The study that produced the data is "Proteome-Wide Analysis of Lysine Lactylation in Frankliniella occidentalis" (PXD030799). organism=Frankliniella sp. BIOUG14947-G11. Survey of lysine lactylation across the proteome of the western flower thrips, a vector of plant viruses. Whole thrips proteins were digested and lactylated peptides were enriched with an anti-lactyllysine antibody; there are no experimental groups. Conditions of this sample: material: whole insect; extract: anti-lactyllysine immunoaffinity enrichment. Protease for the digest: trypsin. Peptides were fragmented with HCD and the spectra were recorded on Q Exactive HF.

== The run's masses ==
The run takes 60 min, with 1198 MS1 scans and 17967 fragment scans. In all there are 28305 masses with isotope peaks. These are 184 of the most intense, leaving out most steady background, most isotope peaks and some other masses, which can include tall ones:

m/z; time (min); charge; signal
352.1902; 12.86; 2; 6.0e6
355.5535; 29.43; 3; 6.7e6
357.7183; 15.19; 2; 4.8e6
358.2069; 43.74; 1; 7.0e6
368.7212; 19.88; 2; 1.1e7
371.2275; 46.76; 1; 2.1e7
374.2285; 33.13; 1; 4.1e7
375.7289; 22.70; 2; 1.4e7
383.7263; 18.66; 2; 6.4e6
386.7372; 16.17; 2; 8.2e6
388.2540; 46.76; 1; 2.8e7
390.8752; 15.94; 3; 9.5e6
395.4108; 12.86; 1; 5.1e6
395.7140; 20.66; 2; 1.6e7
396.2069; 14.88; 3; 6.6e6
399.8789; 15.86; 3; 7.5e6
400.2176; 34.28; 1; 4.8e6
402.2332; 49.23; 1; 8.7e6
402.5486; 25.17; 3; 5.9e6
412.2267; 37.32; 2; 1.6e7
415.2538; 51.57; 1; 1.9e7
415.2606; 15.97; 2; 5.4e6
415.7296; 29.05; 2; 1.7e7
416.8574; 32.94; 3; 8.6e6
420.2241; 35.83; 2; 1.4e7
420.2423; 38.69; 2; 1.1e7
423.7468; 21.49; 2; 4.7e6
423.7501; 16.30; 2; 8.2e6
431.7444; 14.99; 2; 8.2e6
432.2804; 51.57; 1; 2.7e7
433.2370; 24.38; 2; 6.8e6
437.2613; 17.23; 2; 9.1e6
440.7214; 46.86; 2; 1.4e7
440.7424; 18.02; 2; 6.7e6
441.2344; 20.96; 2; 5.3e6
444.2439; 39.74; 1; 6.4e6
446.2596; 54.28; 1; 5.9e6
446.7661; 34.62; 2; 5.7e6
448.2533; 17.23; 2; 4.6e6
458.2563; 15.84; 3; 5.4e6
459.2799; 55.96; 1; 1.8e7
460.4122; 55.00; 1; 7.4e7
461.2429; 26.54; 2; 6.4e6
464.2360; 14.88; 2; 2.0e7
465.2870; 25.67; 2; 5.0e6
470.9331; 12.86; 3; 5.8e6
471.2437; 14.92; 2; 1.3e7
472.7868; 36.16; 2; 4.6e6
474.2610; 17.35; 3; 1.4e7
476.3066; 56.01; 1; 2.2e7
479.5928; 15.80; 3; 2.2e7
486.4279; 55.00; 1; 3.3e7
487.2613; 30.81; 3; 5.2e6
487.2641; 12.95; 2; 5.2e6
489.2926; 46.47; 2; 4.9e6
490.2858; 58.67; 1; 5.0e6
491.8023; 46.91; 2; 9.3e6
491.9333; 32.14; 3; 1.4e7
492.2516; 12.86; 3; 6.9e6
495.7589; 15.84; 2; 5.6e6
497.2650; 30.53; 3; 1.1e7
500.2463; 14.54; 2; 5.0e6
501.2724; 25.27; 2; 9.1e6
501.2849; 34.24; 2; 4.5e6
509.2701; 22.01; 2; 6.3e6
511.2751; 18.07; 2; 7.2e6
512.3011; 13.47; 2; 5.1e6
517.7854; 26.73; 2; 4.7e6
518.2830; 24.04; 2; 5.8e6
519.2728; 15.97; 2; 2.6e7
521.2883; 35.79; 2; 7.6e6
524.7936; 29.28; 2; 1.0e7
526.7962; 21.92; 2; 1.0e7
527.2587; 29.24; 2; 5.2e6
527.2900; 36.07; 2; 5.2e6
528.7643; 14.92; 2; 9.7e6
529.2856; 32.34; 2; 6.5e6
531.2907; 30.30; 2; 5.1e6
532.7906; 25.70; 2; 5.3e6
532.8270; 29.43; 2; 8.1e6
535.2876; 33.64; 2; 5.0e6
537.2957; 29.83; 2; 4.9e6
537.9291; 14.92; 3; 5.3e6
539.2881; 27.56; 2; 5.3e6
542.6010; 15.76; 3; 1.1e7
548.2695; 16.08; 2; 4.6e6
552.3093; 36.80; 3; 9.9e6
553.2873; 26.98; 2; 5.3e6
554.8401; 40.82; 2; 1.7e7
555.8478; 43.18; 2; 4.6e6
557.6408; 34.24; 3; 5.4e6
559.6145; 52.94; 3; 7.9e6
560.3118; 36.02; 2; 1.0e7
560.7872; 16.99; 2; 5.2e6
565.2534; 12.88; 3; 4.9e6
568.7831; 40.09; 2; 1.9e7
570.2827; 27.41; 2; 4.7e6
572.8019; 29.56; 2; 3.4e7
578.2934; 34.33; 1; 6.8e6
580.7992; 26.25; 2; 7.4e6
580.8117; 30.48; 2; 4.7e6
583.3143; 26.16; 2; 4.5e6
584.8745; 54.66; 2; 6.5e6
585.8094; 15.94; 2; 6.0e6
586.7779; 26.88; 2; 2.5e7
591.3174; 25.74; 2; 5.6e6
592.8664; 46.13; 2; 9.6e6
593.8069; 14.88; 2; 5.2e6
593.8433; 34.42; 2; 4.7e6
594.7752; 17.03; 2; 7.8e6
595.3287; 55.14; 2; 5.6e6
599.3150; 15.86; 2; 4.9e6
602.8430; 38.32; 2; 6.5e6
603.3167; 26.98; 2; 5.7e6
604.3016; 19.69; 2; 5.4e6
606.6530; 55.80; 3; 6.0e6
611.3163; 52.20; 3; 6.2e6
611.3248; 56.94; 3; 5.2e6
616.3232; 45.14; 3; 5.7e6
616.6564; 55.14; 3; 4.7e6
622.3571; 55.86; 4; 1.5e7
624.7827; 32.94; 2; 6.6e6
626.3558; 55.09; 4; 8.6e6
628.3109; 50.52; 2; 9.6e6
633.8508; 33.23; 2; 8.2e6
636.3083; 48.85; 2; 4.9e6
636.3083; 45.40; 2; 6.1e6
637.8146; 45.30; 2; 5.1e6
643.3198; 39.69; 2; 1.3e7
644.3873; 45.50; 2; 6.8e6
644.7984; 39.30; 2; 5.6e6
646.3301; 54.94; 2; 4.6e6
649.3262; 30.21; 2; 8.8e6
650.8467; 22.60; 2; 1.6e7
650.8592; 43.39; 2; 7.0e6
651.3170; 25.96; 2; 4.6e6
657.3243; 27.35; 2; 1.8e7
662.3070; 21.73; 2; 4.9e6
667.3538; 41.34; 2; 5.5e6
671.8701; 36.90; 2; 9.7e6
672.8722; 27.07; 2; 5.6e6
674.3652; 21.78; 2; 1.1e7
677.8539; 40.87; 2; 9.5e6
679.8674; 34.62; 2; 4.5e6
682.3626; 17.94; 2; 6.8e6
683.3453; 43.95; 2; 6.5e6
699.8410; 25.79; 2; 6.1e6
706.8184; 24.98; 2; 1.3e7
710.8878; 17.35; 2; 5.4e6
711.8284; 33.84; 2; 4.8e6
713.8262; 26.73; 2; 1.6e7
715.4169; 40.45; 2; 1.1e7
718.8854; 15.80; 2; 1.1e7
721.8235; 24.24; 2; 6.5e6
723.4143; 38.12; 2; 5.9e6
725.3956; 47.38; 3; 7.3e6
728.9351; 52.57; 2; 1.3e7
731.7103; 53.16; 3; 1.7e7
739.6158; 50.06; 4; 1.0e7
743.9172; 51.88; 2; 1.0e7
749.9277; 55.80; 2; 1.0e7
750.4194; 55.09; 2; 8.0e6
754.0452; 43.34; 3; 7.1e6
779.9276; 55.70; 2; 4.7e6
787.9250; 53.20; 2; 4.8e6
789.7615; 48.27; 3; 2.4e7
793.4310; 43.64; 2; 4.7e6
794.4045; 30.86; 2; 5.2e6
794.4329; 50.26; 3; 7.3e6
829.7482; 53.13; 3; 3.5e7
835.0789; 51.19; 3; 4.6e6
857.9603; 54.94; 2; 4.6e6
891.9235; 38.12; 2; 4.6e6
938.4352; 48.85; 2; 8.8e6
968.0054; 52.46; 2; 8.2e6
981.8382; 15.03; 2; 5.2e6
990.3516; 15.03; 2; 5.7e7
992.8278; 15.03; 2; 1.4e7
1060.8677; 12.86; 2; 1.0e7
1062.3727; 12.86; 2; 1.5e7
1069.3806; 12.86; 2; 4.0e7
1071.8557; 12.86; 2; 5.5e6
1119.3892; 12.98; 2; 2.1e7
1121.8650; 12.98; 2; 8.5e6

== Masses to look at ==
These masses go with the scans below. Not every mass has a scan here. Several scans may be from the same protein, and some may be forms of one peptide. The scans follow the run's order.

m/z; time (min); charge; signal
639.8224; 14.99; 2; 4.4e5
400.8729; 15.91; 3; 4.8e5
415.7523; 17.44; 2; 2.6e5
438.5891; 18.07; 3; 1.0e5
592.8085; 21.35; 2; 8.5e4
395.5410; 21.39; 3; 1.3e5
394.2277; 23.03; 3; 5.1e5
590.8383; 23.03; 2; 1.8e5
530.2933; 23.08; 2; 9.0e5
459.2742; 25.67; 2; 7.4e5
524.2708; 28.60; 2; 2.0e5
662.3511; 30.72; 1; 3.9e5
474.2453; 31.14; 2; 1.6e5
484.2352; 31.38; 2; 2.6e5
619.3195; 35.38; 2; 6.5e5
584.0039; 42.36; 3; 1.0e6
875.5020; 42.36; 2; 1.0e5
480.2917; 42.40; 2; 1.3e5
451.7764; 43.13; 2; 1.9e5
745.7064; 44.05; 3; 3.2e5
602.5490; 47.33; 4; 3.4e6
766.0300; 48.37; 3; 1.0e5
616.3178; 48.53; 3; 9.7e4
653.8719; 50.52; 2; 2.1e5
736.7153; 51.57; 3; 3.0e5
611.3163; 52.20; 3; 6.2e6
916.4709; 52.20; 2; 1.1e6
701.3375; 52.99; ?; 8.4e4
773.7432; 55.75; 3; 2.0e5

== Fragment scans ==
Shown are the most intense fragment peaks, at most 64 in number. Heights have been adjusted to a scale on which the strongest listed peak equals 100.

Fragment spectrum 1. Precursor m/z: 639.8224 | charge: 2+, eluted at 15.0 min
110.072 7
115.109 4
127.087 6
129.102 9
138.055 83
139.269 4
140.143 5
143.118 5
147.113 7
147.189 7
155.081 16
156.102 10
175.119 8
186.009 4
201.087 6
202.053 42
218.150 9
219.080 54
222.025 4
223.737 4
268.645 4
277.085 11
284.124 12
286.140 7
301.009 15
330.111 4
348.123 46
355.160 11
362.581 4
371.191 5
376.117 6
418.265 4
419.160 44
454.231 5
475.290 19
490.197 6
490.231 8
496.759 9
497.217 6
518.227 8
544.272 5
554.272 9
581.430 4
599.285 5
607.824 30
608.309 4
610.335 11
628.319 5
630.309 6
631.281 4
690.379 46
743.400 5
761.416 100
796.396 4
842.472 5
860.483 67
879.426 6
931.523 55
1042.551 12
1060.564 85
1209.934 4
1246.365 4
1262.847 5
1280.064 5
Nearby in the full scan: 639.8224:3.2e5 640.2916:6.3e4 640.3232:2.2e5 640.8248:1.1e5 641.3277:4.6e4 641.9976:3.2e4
Identified fragments:
147.113: y1 +K
218.150: y2 +A
418.265: y3 +K(lac)
475.290: y4 +G
690.379: y6 +SQ
761.416: y7 +A
860.483: y8 +V
931.523: y9 +A
1060.564: y10 +E
219.080: b2 +AM(ox)
348.123: b3 +E
419.160: b4 +A
518.227: b5 +V
129.102: y1-H2O
743.400: y7-H2O
842.472: y8-H2O
1042.551: y10-H2O
155.081: b2-CH4SO
284.124: b3-CH4SO
330.111: b3-H2O
355.160: b4-CH4SO
454.231: b5-CH4SO
490.231: a5
607.824: prec-CH4SO++
201.087: int. EA
277.085: int. M(ox)E
371.191: int. EAVA
Putative IDs:
#1 AM(ox)EAVASQGK(lac)AK 0.90
Protein: Phosphoglycerate mutase (LOC113215315, A0A6J1TG39, Frankliniella occidentalis)

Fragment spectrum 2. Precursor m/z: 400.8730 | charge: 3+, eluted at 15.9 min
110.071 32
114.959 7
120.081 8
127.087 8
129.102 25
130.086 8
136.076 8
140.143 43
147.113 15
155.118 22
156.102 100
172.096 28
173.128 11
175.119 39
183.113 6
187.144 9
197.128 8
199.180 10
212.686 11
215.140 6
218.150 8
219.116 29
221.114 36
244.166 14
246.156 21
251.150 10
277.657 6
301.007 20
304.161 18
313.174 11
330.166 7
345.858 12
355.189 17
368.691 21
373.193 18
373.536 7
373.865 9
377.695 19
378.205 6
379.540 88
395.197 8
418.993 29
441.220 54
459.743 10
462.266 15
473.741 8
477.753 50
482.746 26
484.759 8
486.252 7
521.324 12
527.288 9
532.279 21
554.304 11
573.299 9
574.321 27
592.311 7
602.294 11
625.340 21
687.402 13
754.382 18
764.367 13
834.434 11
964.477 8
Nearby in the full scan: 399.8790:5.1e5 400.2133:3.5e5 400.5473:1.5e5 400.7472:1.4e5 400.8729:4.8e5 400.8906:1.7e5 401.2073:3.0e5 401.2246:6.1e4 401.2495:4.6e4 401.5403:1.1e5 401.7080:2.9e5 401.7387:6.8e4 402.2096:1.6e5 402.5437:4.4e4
Identified fragments:
175.119: y1 +R
304.161: y2 +E
441.220: y3 +H
221.114: y3++
554.304: y4 +L
277.657: y4++
625.340: y5 +A
313.174: y5++
754.382: y6 +E
377.695: y6++
477.753: y7++ +K(lac)
527.288: y8++ +V
368.691: y6-H2O++
183.113: b2-CH4SO
219.116: a2
379.540: prec-CH4SO+++
395.197: prec-NH3+++
110.071: imm. H
Putative IDs:
#1 M(ox)VK(lac)EALHER 0.90
Protein: Glycerol-3-phosphate dehydrogenase (LOC113204853, A0A9C6U246, Frankliniella occidentalis)

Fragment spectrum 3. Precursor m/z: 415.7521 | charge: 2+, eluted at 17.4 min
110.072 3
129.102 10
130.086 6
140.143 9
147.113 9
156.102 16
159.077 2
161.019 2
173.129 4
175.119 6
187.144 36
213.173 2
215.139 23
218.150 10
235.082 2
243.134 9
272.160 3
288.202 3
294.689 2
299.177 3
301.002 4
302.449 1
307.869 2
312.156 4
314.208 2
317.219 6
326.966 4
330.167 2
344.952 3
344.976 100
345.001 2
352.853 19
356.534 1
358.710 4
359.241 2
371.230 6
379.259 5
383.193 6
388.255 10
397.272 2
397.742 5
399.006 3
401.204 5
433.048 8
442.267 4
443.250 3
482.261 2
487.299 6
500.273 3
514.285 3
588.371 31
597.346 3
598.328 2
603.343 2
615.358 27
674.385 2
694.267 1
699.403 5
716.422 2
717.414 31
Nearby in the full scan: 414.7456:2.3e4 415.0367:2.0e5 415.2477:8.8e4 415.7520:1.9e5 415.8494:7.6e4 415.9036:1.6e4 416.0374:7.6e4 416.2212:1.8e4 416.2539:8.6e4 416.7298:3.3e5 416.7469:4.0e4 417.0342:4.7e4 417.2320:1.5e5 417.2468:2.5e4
Identified fragments:
147.113: y1 +K
218.150: y2 +A
317.219: y3 +V
388.255: y4 +A
588.371: y6 +SL
294.689: y6++
243.134: b2 +EL
330.167: b3 +S
443.250: b4 +L
514.285: b5 +A
129.102: y1-H2O
130.086: y1-NH3
371.230: y4-NH3
312.156: b3-H2O
215.139: a2
272.160: int. SLA
314.208: int. LSL
Putative IDs:
#1 ELSLAVAK 0.30
#2 LEK(lac)AGIK 0.25
#3 LEK(lac)AGLK 0.25

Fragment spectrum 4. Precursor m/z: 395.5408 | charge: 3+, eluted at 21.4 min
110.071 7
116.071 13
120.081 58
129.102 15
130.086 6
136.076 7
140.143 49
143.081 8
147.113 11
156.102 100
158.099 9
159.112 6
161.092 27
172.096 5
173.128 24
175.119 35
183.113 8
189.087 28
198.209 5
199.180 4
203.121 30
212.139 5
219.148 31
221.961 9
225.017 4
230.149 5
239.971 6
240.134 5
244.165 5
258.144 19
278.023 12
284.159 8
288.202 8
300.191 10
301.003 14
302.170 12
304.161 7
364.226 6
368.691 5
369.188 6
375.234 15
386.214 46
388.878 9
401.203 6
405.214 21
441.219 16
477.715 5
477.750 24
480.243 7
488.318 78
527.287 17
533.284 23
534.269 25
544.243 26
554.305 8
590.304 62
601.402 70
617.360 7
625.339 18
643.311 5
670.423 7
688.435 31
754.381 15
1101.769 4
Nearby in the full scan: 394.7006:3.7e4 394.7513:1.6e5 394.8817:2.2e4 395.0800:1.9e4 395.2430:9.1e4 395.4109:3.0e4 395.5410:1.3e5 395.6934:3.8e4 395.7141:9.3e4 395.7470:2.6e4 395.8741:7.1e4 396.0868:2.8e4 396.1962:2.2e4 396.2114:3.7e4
Against scan 2, this peptide measures about 16.00 Da lighter. Recurring here: scan 2's y1, y2, y3, y4, y5, y6, y7++ and y8++.
Identified fragments:
175.119: y1 +R
304.161: y2 +E
441.219: y3 +H
554.305: y4 +L
625.339: y5 +A
754.381: y6 +E
477.750: y7++ +K(lac)
527.287: y8++ +V
368.691: y6-H2O++
203.121: a2
110.071: imm. H
Putative IDs:
#1 MVK(lac)EALHER 0.90
Protein: Glycerol-3-phosphate dehydrogenase (LOC113204853, A0A9C6U246, Frankliniella occidentalis)

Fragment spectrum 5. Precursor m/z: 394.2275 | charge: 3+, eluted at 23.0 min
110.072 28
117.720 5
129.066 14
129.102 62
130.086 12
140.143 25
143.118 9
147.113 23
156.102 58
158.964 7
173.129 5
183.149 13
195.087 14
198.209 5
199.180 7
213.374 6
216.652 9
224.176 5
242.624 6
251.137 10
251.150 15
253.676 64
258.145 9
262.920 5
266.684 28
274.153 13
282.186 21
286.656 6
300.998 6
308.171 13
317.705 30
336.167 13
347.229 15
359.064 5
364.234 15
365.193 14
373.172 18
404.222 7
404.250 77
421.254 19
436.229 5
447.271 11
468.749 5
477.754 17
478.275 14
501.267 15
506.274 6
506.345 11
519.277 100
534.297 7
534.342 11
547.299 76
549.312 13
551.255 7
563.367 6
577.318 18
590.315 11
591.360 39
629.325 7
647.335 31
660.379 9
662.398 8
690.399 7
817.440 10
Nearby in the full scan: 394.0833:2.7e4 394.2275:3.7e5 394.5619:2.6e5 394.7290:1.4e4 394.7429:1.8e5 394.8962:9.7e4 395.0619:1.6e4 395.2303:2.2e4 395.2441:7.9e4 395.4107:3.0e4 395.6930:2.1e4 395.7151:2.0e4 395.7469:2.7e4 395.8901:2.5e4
Identified fragments:
147.113: y1 +K
347.229: y2 +K(lac)
404.250: y3 +G
519.277: y4 +D
590.315: y5 +A
647.335: y6 +G
817.440: y8 +GI
477.754: y9++ +H
534.297: y10++ +I
364.234: b3 +LIH
421.254: b4 +G
534.342: b5 +I
591.360: b6 +G
662.398: b7 +A
129.102: y1-H2O
130.086: y1-NH3
501.267: y4-H2O
251.137: y4-H2O++
286.656: y5-H2O++
629.325: y6-H2O
468.749: y9-H2O++
199.180: a2
506.345: a5
563.367: a6
129.066: int. GA
195.087: int. HG
251.150: int. IH
258.145: int. GK(lac)
308.171: int. IHG
365.193: int. HGIG
373.172: int. DGK(lac)
110.072: imm. H
Putative IDs:
#1 LIHGIGADGK(lac)K 0.90
Protein: Glycerol-3-phosphate dehydrogenase (LOC113204853, A0A9C6U246, Frankliniella occidentalis)

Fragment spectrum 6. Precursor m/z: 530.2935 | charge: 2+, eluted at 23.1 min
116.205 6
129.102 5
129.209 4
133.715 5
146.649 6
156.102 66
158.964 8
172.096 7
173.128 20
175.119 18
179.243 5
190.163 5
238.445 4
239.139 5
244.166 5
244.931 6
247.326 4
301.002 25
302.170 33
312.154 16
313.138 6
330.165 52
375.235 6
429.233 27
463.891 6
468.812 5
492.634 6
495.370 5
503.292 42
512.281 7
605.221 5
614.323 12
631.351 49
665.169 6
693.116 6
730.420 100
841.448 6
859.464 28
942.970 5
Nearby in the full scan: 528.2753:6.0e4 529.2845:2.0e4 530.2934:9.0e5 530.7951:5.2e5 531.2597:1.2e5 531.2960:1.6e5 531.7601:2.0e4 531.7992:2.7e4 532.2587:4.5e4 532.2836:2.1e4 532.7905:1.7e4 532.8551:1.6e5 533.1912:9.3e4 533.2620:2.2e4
Identified fragments:
175.119: y1 +R
375.235: y3 +SL
503.292: y5 +GA
631.351: y6 +Q
730.420: y7 +V
859.464: y8 +E
330.165: b2 +K(lac)E
429.233: b3 +V
841.448: y8-H2O
312.154: b2-H2O
313.138: b2-NH3
173.128: a1
302.170: a2
Putative IDs:
#1 K(lac)EVQGASLR 0.90
Protein: Glycerol-3-phosphate dehydrogenase (LOC113204853, A0A9C6U246, Frankliniella occidentalis)

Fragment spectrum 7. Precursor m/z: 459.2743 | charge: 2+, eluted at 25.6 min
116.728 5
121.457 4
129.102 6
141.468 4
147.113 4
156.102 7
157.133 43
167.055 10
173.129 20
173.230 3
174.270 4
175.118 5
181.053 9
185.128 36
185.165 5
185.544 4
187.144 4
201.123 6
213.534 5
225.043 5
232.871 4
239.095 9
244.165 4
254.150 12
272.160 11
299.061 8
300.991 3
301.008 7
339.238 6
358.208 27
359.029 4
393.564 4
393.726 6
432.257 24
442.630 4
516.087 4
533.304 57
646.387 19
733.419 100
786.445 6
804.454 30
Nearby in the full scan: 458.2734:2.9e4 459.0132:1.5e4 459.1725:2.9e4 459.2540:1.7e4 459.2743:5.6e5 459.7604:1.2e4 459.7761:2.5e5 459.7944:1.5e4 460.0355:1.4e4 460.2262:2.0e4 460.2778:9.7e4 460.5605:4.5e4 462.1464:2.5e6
Identified fragments:
175.118: y1 +R
432.257: y3 +GK(lac)
533.304: y4 +T
646.387: y5 +L
733.419: y6 +S
804.454: y7 +A
185.128: b2 +LA
272.160: b3 +S
358.208: y2-NH3
786.445: y7-H2O
393.726: y7-H2O++
254.150: b3-H2O
157.133: a2
244.165: a3
173.129: int. SL-CO
201.123: int. SL
Putative IDs:
#1 LASLTGK(lac)R 0.90
Protein: Glycerol-3-phosphate dehydrogenase (LOC113204853, A0A9C6U246, Frankliniella occidentalis)

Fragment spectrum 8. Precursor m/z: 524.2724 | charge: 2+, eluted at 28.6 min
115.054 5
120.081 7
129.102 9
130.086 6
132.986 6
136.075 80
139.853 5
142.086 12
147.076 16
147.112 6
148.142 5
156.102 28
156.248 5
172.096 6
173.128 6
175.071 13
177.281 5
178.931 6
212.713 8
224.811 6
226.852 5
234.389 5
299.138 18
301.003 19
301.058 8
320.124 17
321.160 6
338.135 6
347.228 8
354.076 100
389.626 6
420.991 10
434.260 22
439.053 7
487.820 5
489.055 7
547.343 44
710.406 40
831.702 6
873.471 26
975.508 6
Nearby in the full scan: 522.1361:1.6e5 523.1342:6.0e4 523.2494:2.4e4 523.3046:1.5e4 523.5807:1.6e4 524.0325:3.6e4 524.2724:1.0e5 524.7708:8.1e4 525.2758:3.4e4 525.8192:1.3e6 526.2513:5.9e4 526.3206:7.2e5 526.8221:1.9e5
Identified fragments:
147.112: y1 +K
347.228: y2 +K(lac)
434.260: y3 +S
547.343: y4 +L
710.406: y5 +Y
873.471: y6 +Y
175.071: b2 +SS
338.135: b3 +Y
129.102: y1-H2O
130.086: y1-NH3
320.124: b3-H2O
147.076: a2
136.075: imm. Y
Putative IDs:
#1 SSYYLSK(lac)K 0.90
Protein: Glycerol-3-phosphate dehydrogenase (LOC113204853, A0A9C6U246, Frankliniella occidentalis)

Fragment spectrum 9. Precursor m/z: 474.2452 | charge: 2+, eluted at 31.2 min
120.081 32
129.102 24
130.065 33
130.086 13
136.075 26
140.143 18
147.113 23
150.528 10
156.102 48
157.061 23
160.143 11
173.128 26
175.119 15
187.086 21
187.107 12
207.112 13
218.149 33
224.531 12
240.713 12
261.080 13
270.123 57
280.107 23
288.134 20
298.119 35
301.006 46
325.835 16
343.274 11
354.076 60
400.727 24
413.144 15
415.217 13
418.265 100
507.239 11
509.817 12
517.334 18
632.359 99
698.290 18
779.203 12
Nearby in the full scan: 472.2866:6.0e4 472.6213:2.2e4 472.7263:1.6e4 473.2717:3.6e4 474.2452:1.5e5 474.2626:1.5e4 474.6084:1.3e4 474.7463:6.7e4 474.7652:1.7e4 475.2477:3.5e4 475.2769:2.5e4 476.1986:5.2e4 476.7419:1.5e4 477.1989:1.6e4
Identified fragments:
147.113: y1 +K
218.149: y2 +A
418.265: y3 +K(lac)
517.334: y4 +V
632.359: y5 +D
129.102: y1-H2O
130.086: y1-NH3
298.119: b2-H2O
413.144: b3-H2O
288.134: a2
415.217: int. DVK(lac)
Putative IDs:
#1 EWDVK(lac)AK 0.90
Protein: Glycerol-3-phosphate dehydrogenase (LOC113204853, A0A9C6U246, Frankliniella occidentalis)

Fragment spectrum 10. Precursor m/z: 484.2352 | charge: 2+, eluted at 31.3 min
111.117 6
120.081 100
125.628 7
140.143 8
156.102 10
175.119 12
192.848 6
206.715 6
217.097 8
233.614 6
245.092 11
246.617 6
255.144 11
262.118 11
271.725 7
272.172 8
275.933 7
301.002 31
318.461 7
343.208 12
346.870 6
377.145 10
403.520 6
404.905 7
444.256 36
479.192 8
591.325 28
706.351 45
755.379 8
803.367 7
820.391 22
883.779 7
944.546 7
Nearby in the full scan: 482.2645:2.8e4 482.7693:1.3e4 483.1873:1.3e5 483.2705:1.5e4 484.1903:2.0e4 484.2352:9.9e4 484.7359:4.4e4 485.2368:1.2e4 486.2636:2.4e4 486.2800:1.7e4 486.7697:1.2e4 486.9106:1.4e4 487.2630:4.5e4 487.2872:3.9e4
Identified fragments:
175.119: y1 +R
272.172: y2 +P
343.208: y3 +A
444.256: y4 +T
591.325: y5 +F
706.351: y6 +D
820.391: y7 +N
262.118: b2 +FN
377.145: b3 +D
255.144: y2-NH3
803.367: y7-NH3
245.092: b2-NH3
120.081: imm. F
Putative IDs:
#1 FNDFTAPR 0.99
Protein: Vitellogenin-1-like (LOC113214411, A0A9C6XBK8, Frankliniella occidentalis)

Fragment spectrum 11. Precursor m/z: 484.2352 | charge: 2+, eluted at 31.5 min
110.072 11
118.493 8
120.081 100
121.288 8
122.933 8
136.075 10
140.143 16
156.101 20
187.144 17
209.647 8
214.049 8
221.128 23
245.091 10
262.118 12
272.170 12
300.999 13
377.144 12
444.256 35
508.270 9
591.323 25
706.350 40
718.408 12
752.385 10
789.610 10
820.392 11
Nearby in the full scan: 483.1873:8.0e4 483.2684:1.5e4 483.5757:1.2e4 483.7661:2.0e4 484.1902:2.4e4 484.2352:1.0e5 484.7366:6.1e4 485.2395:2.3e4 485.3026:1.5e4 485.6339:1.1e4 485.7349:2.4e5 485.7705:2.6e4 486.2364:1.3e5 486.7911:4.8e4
Same precursor as scan 10 and at about the same time. Shared peaks include scan 10's b2, b3, y2, y4, y5, y6 and y7.
Identified fragments:
272.170: y2 +PR
444.256: y4 +TA
591.323: y5 +F
706.350: y6 +D
820.392: y7 +N
262.118: b2 +FN
377.144: b3 +D
245.091: b2-NH3
120.081: imm. F
Putative IDs:
#1 FNDFTAPR 0.99
Protein: Vitellogenin-1-like (LOC113214411, A0A9C6XBK8, Frankliniella occidentalis)

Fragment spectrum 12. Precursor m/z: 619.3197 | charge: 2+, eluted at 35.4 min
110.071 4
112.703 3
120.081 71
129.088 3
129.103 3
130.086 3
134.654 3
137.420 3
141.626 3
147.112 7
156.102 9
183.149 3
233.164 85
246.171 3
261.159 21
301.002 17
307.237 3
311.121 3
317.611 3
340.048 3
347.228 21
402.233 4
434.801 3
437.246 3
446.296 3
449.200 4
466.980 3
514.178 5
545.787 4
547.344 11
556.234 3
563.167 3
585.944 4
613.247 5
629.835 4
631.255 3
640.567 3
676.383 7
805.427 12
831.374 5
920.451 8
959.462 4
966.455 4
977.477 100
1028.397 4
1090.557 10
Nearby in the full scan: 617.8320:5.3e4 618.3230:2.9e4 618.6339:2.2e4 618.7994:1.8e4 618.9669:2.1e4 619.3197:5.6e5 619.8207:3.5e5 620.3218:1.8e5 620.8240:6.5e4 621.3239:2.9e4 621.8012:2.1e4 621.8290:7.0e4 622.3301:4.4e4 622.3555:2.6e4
Identified fragments:
147.112: y1 +K
347.228: y2 +K(lac)
446.296: y3 +V
547.344: y4 +T
676.383: y5 +E
805.427: y6 +E
920.451: y7 +D
977.477: y8 +G
1090.557: y9 +L
545.787: y9++
261.159: b2 +FL
129.103: y1-H2O
130.086: y1-NH3
959.462: y8-H2O
233.164: a2
120.081: imm. F
Putative IDs:
#1 FLGDEETVK(lac)K 0.90
Protein: Phosphoglycerate mutase (LOC113215315, A0A6J1TG39, Frankliniella occidentalis)

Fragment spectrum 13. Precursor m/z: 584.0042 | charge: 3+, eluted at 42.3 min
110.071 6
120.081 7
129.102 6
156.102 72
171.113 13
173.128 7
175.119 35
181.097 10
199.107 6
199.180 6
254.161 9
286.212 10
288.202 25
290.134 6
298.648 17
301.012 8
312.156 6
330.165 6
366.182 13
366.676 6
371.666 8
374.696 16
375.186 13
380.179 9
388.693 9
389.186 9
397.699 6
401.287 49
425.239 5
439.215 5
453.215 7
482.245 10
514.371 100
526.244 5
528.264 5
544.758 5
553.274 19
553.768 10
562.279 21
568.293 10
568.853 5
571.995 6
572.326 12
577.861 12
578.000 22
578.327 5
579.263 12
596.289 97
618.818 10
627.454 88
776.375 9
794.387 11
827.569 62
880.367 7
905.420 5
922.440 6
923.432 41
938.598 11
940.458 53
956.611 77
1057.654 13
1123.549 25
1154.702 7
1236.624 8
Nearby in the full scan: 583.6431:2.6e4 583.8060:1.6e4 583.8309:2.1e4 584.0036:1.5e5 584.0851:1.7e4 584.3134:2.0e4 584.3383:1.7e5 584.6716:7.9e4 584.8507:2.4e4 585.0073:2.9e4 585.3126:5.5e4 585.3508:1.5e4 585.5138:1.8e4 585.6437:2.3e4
Identified fragments:
175.119: y1 +R
288.202: y2 +I
401.287: y3 +L
514.371: y4 +I
627.454: y5 +I
827.569: y6 +K(lac)
956.611: y7 +E
1057.654: y8 +T
1154.702: y9 +P
577.861: y9++
254.161: b2 +RP
482.245: b4 +NN
596.289: b5 +N
298.648: b5++
794.387: b7 +PT
397.699: b7++
923.432: b8 +E
1123.549: b9 +K(lac)
562.279: b9++
1236.624: b10 +I
618.818: b10++
938.598: y7-H2O
568.853: y9-H2O++
579.263: b5-NH3
290.134: b5-NH3++
776.375: b7-H2O
388.693: b7-H2O++
389.186: b7-NH3++
905.420: b8-H2O
453.215: b8-H2O++
553.274: b9-H2O++
553.768: b9-NH3++
568.293: a5
578.000: prec-H2O+++
578.327: prec-NH3+++
171.113: int. PT-CO
181.097: int. PT-H2O
199.107: int. PT
312.156: int. EK(lac)-H2O
330.165: int. EK(lac)
528.264: int. PTEK(lac)
Putative IDs:
#1 RPNNNPTEK(lac)IILIR 0.90
Protein: Far upstream element-binding protein 3 isoform X1 (LOC113212991, A0A9C6WXS0, Frankliniella occidentalis)

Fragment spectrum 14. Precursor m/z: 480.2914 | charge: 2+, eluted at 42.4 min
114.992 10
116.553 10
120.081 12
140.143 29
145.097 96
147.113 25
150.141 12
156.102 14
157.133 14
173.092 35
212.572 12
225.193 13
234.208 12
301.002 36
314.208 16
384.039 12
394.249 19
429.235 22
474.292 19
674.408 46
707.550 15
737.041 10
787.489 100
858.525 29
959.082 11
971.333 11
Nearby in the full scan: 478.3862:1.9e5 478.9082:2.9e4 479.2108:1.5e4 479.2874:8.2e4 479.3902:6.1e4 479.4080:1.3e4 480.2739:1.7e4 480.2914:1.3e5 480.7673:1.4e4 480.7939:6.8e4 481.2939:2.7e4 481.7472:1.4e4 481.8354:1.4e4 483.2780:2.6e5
Identified fragments:
147.113: y1 +K
474.292: y4 +DLV
674.408: y5 +K(lac)
787.489: y6 +L
394.249: y6++
858.525: y7 +A
173.092: b2 +TA
145.097: a2
314.208: int. LK(lac)
429.235: int. LK(lac)D
Putative IDs:
#1 TALK(lac)DLVK 0.90
Protein: Eukaryotic translation initiation factor 3 subunit E (LOC127750558, A0A9C6X3J5, Frankliniella occidentalis)

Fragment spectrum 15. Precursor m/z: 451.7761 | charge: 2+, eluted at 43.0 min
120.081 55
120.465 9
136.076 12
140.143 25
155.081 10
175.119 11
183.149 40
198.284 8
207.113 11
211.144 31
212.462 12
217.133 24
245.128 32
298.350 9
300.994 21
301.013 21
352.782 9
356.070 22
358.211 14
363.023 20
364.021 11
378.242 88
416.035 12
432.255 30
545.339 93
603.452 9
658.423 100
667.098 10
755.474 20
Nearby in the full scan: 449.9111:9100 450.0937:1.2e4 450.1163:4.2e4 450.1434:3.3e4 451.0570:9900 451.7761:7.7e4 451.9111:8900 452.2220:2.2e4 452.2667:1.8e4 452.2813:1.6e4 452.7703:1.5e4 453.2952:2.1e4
Identified fragments:
175.119: y1 +R
432.255: y3 +GK(lac)
545.339: y4 +I
658.423: y5 +I
755.474: y6 +P
378.242: y6++
245.128: b2 +FP
358.211: b3 +I
217.133: a2
183.149: int. PI-CO
211.144: int. PI
120.081: imm. F
Putative IDs:
#1 FPIIGK(lac)R 0.90
Protein: Glycerol-3-phosphate dehydrogenase (LOC113204853, A0A9C6U246, Frankliniella occidentalis)

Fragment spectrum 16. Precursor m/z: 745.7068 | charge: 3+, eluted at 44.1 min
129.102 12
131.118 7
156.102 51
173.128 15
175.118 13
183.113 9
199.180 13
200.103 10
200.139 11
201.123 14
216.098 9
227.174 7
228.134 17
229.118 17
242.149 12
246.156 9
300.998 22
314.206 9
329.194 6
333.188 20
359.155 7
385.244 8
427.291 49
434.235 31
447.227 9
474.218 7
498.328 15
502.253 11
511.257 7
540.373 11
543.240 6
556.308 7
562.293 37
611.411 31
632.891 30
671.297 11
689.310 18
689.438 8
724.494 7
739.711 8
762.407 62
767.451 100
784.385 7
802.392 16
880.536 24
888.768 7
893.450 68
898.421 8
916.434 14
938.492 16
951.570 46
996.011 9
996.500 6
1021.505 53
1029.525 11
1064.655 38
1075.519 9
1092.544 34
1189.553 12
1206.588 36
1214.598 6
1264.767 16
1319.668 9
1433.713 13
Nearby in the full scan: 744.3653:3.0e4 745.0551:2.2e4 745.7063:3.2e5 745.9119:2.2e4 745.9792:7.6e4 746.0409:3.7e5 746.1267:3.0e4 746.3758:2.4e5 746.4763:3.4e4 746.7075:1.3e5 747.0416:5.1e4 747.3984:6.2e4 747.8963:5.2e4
Identified fragments:
175.118: y1 +R
246.156: y2 +A
333.188: y3 +S
434.235: y4 +T
562.293: y5 +Q
762.407: y6 +K(lac)
893.450: y7 +M
447.227: y7++
1021.505: y8 +Q
511.257: y8++
1092.544: y9 +A
1206.588: y10 +N
1319.668: y11 +I
1433.713: y12 +N
229.118: b2 +LD
474.218: b5 +SSA
689.310: b7 +SQ
802.392: b8 +I
916.434: b9 +N
1029.525: b10 +I
1214.598: b12 +NA
502.253: y8-H2O++
1075.519: y9-NH3
1189.553: y10-NH3
543.240: b6-H2O
671.297: b7-H2O
784.385: b8-H2O
898.421: b9-H2O
201.123: a2
200.103: int. AQ
200.139: int. IN-CO
216.098: int. SQ
228.134: int. IN
242.149: int. QI
Putative IDs:
#1 LDSSASQININAQMK(lac)QTSAR 0.75
Protein: Vitellogenin-1-like (LOC113214411, A0A9C6XBK8, Frankliniella occidentalis), if the peptide is right

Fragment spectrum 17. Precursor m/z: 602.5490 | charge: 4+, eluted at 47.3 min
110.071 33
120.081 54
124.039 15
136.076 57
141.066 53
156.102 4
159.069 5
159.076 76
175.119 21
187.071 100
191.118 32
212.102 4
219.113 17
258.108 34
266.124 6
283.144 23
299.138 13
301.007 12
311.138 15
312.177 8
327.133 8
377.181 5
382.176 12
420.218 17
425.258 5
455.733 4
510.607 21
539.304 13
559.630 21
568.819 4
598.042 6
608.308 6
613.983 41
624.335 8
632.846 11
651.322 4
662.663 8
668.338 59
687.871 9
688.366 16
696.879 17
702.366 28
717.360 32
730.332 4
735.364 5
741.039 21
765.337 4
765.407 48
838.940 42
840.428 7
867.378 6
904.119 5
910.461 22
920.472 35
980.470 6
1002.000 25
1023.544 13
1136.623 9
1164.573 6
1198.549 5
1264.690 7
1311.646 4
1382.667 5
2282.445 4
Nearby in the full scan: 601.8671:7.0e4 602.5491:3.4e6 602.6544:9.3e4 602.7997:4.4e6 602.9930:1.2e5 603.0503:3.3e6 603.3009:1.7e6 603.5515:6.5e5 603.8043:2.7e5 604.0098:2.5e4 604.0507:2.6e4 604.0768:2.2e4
Identified fragments:
175.119: y1 +R
187.071: b2 +DA
258.108: b3 +A
910.461: b9
1002.000: y18-H2O++
159.076: a2
598.042: prec-NH3++++
110.071: imm. H
120.081: imm. F
136.076: imm. Y
Putative IDs:
#1 DAAQIPNTVNATADIHFTYSTR selected as M+1 0.65
Protein: Vitellogenin-1-like (LOC113214411, A0A9C6XBK8, Frankliniella occidentalis), if the peptide is right

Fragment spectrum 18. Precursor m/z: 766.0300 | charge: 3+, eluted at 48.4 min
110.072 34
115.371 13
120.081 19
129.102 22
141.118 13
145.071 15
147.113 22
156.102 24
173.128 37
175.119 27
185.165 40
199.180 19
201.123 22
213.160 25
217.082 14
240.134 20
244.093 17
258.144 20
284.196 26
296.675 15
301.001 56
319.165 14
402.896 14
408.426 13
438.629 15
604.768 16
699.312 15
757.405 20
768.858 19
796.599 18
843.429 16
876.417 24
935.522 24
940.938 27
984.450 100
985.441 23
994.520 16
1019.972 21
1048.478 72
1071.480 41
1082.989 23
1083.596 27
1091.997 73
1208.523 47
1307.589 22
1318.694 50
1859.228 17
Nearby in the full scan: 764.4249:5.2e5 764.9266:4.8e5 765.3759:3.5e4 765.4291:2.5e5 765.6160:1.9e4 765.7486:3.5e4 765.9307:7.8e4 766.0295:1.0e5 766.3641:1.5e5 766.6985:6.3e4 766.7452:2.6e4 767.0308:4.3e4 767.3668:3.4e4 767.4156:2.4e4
Identified fragments:
175.119: y1 +R
699.312: y5
984.450: y8 +GLD
1071.480: y9 +S
876.417: y14++
940.938: y15++ +E
1019.972: y17++ +AS
1048.478: y18++ +G
1091.997: y19++ +S
201.123: b2 +IS
258.144: b3 +G
1082.989: y19-H2O++
240.134: b3-H2O
173.128: a2
185.165: int. IV-CO
213.160: int. IV
217.082: int. SE
110.072: imm. H
Putative IDs:
#1 ISGASEK(lac)DIVH(ox)SGLDYTMER 0.40
Protein: glutamate dehydrogenase [NAD(P)(+)] (LOC113211330, A0A6J1SX61, Frankliniella occidentalis), if the peptide is right

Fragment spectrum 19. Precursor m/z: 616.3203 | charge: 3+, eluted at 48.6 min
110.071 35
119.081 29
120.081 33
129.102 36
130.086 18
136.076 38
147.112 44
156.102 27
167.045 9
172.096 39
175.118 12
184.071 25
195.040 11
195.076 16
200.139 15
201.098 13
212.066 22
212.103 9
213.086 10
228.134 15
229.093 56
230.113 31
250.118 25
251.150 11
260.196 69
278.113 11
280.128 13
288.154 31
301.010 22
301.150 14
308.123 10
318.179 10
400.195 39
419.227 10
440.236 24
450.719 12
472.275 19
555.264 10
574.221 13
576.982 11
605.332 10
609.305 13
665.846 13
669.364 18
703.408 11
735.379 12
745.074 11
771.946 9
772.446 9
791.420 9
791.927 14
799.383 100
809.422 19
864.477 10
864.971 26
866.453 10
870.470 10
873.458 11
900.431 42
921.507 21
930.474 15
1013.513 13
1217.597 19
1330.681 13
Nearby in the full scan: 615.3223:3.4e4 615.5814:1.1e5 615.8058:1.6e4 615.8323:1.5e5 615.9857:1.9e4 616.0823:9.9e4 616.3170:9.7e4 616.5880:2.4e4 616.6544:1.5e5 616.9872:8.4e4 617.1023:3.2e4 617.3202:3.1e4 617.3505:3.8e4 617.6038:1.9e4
Identified fragments:
175.118: y1 +R
440.236: y3 +HQ
555.264: y4 +D
799.383: y6 +PF
400.195: y6++
900.431: y7 +T
450.719: y7++
1013.513: y8 +I
1217.597: y10 +GF
609.305: y10++
1330.681: y11 +I
665.846: y11++
213.086: b2-H2O
318.179: int. IGF
419.227: int. GFIT
110.071: imm. H
120.081: imm. F
Putative IDs:
#1 TEAK(hib)IGFITPFDHQR selected as M+1 0.90
Protein: Vitellogenin-1-like (LOC113214411, A0A9C6XBK8, Frankliniella occidentalis)

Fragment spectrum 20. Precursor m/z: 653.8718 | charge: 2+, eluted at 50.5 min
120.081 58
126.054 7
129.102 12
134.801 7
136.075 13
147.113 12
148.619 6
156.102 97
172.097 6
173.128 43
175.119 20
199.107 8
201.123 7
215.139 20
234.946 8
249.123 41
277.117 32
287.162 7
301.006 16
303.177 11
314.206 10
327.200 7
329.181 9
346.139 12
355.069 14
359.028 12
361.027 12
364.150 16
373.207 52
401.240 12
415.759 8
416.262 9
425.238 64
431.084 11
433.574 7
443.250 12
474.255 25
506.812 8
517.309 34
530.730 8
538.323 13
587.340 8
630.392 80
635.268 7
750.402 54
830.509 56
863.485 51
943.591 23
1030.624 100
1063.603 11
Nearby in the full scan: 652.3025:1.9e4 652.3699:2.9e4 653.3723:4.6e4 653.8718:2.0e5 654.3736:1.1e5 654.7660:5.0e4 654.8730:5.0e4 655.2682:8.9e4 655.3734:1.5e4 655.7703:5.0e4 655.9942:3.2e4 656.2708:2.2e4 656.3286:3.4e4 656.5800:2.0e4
Identified fragments:
175.119: y1 +R
303.177: y2 +Q
416.262: y3 +I
517.309: y4 +T
630.392: y5 +L
830.509: y6 +K(lac)
415.759: y6++
943.591: y7 +L
1030.624: y8 +S
277.117: b2 +FE
364.150: b3 +S
506.812: y8-H2O++
346.139: b3-H2O
249.123: a2
173.128: int. SL-CO
201.123: int. SL
215.139: int. LT
314.206: int. LK(lac)
401.240: int. SLK(lac)
120.081: imm. F
Putative IDs:
#1 FESLK(lac)LTIQR 0.90
Protein: Phosphoglycerate mutase (LOC113215315, A0A6J1TG39, Frankliniella occidentalis)

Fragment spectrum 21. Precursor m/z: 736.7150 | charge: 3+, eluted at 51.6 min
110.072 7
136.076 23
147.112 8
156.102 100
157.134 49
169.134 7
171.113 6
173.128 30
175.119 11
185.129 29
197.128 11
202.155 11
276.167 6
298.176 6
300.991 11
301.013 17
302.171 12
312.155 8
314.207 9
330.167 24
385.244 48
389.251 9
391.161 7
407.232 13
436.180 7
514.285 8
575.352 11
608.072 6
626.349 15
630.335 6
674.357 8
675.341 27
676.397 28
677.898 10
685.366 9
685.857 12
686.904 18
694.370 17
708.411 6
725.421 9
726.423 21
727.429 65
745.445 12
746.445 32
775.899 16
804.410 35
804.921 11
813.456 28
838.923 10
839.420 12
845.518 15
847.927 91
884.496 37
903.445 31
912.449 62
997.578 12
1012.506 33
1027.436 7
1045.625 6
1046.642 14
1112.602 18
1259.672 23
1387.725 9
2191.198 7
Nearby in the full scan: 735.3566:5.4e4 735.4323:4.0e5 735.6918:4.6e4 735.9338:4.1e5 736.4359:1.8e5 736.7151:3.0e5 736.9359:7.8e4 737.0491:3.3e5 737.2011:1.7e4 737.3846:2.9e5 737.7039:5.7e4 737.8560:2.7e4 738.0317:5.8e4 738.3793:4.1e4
Identified fragments:
175.119: y1 +R
276.167: y2 +T
389.251: y3 +L
575.352: y5 +SV
676.397: y6 +T
813.456: y7 +H
407.232: y7++
884.496: y8 +A
997.578: y9 +I
1112.602: y10 +D
1259.672: y11 +F
630.335: y11++
1387.725: y12 +Q
694.370: y12++
775.899: y13++ +Y
804.410: y14++ +G
847.927: y15++ +S
912.449: y16++ +E
1012.506: y17++ +K(lac)
675.341: y17+++
185.129: b2 +AL
385.244: b3 +K(lac)
514.285: b4 +E
685.366: y12-H2O++
685.857: y12-NH3++
838.923: y15-H2O++
839.420: y15-NH3++
903.445: y16-H2O++
157.134: a2
302.171: int. K(lac)E-CO
312.155: int. K(lac)E-H2O
314.207: int. LK(lac)
330.167: int. K(lac)E
391.161: int. QFD
436.180: int. SGYQ
110.072: imm. H
136.076: imm. Y
Putative IDs:
#1 ALK(lac)ESGYQFDIAHTSVLTR 0.90
Protein: Phosphoglycerate mutase (LOC113215315, A0A6J1TG39, Frankliniella occidentalis)

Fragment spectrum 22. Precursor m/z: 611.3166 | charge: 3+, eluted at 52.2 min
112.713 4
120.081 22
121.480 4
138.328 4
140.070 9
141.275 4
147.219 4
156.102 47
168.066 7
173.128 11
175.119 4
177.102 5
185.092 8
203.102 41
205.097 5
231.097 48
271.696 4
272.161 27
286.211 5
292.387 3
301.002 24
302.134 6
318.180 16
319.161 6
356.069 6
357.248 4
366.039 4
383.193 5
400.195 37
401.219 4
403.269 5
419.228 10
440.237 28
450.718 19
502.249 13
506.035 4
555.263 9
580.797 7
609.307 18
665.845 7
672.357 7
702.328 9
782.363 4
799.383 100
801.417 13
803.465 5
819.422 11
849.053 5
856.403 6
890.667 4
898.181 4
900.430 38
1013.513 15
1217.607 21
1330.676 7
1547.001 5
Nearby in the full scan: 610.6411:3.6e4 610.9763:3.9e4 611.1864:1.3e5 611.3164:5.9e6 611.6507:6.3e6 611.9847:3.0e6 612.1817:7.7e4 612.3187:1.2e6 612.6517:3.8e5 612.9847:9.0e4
Identified fragments:
175.119: y1 +R
440.237: y3 +HQ
555.263: y4 +D
702.328: y5 +F
799.383: y6 +P
400.195: y6++
900.430: y7 +T
450.718: y7++
1013.513: y8 +I
580.797: y9++ +F
1217.607: y10 +G
609.307: y10++
1330.676: y11 +I
665.845: y11++
801.417: y13++ +AK(lac)
231.097: b2 +TE
302.134: b3 +A
502.249: b4 +K(lac)
672.357: b6 +IG
819.422: b7 +F
782.363: y6-NH3
203.102: a2
177.102: int. GF-CO
205.097: int. GF
272.161: int. AK(lac)
318.180: int. IGF
419.228: int. GFIT
120.081: imm. F
Putative IDs:
#1 TEAK(lac)IGFITPFDHQR 0.90
Protein: Vitellogenin-1-like (LOC113214411, A0A9C6XBK8, Frankliniella occidentalis)

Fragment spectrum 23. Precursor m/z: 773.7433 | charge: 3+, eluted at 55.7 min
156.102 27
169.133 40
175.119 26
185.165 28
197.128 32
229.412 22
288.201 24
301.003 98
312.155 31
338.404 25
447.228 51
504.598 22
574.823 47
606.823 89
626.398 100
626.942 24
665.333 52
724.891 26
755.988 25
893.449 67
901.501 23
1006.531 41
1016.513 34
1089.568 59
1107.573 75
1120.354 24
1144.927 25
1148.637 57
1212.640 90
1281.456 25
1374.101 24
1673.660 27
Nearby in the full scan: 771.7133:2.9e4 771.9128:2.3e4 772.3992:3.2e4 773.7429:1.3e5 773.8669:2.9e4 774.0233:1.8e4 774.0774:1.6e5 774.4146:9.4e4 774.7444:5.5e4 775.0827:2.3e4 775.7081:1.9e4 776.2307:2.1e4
Identified fragments:
175.119: y1 +R
288.201: y2 +L
626.398: y5 +PIQ
901.501: y7 +QM(ox)
1016.513: y8 +D
1212.640: y10 +PV
606.823: y10++
665.333: b6
893.449: b8 +LD
447.228: b8++
1006.531: b9 +L
1107.573: b10 +T
1148.637: y10-CH4SO
574.823: y10-CH4SO++
1089.568: b10-H2O
169.133: int. PV-CO
197.128: int. PV
312.155: int. PVD
Putative IDs:
#1 TAQHNILDLTPVDQM(ox)PIQLR 0.90
Protein: Vitellogenin-1-like (LOC113214411, A0A9C6XBK8, Frankliniella occidentalis)

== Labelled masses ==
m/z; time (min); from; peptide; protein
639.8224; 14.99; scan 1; AM(ox)EAVASQGK(lac)AK; Phosphoglycerate mutase (A0A6J1TG39)
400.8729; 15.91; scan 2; M(ox)VK(lac)EALHER; Glycerol-3-phosphate dehydrogenase (A0A9C6U246)
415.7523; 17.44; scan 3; ELSLAVAK (only a guess); -
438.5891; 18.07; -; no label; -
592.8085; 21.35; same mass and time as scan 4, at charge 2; MVK(lac)EALHER; Glycerol-3-phosphate dehydrogenase (A0A9C6U246)
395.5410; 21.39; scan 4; MVK(lac)EALHER; Glycerol-3-phosphate dehydrogenase (A0A9C6U246)
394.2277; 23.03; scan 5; LIHGIGADGK(lac)K; Glycerol-3-phosphate dehydrogenase (A0A9C6U246)
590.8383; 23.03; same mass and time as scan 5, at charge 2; LIHGIGADGK(lac)K; Glycerol-3-phosphate dehydrogenase (A0A9C6U246)
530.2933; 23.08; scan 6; K(lac)EVQGASLR; Glycerol-3-phosphate dehydrogenase (A0A9C6U246)
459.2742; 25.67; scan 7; LASLTGK(lac)R; Glycerol-3-phosphate dehydrogenase (A0A9C6U246)
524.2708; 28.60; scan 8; SSYYLSK(lac)K; Glycerol-3-phosphate dehydrogenase (A0A9C6U246)
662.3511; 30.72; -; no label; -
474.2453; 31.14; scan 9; EWDVK(lac)AK; Glycerol-3-phosphate dehydrogenase (A0A9C6U246)
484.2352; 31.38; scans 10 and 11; FNDFTAPR; Vitellogenin-1-like (A0A9C6XBK8)
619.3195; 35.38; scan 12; FLGDEETVK(lac)K; Phosphoglycerate mutase (A0A6J1TG39)
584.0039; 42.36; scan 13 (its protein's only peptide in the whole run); RPNNNPTEK(lac)IILIR; Far upstream element-binding protein 3 isoform X1 (A0A9C6WXS0) (rests on one peptide)
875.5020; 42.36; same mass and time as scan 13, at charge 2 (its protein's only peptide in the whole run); RPNNNPTEK(lac)IILIR; Far upstream element-binding protein 3 isoform X1 (A0A9C6WXS0) (rests on one peptide)
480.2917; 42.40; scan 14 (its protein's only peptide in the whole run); TALK(lac)DLVK; Eukaryotic translation initiation factor 3 subunit E (A0A9C6X3J5) (rests on one peptide)
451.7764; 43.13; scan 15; FPIIGK(lac)R; Glycerol-3-phosphate dehydrogenase (A0A9C6U246)
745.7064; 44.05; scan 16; LDSSASQININAQMK(lac)QTSAR (uncertain); Vitellogenin-1-like (A0A9C6XBK8), if the peptide is right
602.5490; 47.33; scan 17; DAAQIPNTVNATADIHFTYSTR selected as M+1 (uncertain); Vitellogenin-1-like (A0A9C6XBK8), if the peptide is right
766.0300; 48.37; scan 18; ISGASEK(lac)DIVH(ox)SGLDYTMER (only a guess); glutamate dehydrogenase [NAD(P)(+)] (A0A6J1SX61), if the peptide is right
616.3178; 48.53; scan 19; TEAK(hib)IGFITPFDHQR selected as M+1; Vitellogenin-1-like (A0A9C6XBK8)
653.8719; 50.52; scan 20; FESLK(lac)LTIQR; Phosphoglycerate mutase (A0A6J1TG39)
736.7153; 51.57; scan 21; ALK(lac)ESGYQFDIAHTSVLTR; Phosphoglycerate mutase (A0A6J1TG39)
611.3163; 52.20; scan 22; TEAK(lac)IGFITPFDHQR; Vitellogenin-1-like (A0A9C6XBK8)
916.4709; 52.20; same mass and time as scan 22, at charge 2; TEAK(lac)IGFITPFDHQR; Vitellogenin-1-like (A0A9C6XBK8)
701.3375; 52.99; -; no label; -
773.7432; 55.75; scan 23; TAQHNILDLTPVDQM(ox)PIQLR; Vitellogenin-1-like (A0A9C6XBK8)

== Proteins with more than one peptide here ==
- Scans 1, 12, 20 and 21: 4 peptides of Phosphoglycerate mutase (LOC113215315, A0A6J1TG39, Frankliniella occidentalis). These scans cover residues 44-62, 154-163 and 233-254 of its 254 residues.
- Scans 2, 4, 5, 6, 7, 8, 9 and 15: 7 peptides of Glycerol-3-phosphate dehydrogenase (LOC113204853, A0A9C6U246, Frankliniella occidentalis). These scans cover residues 134-142, 189-196, 250-268, 275-281 and 510-524 of its 732 residues.
- Scans 10, 11, 19, 22 and 23: 3 peptides of Vitellogenin-1-like (LOC113214411, A0A9C6XBK8, Frankliniella occidentalis). These scans cover residues 242-256, 308-327 and 905-912 of its 1036 residues. Scans 16 and 17 may belong here too.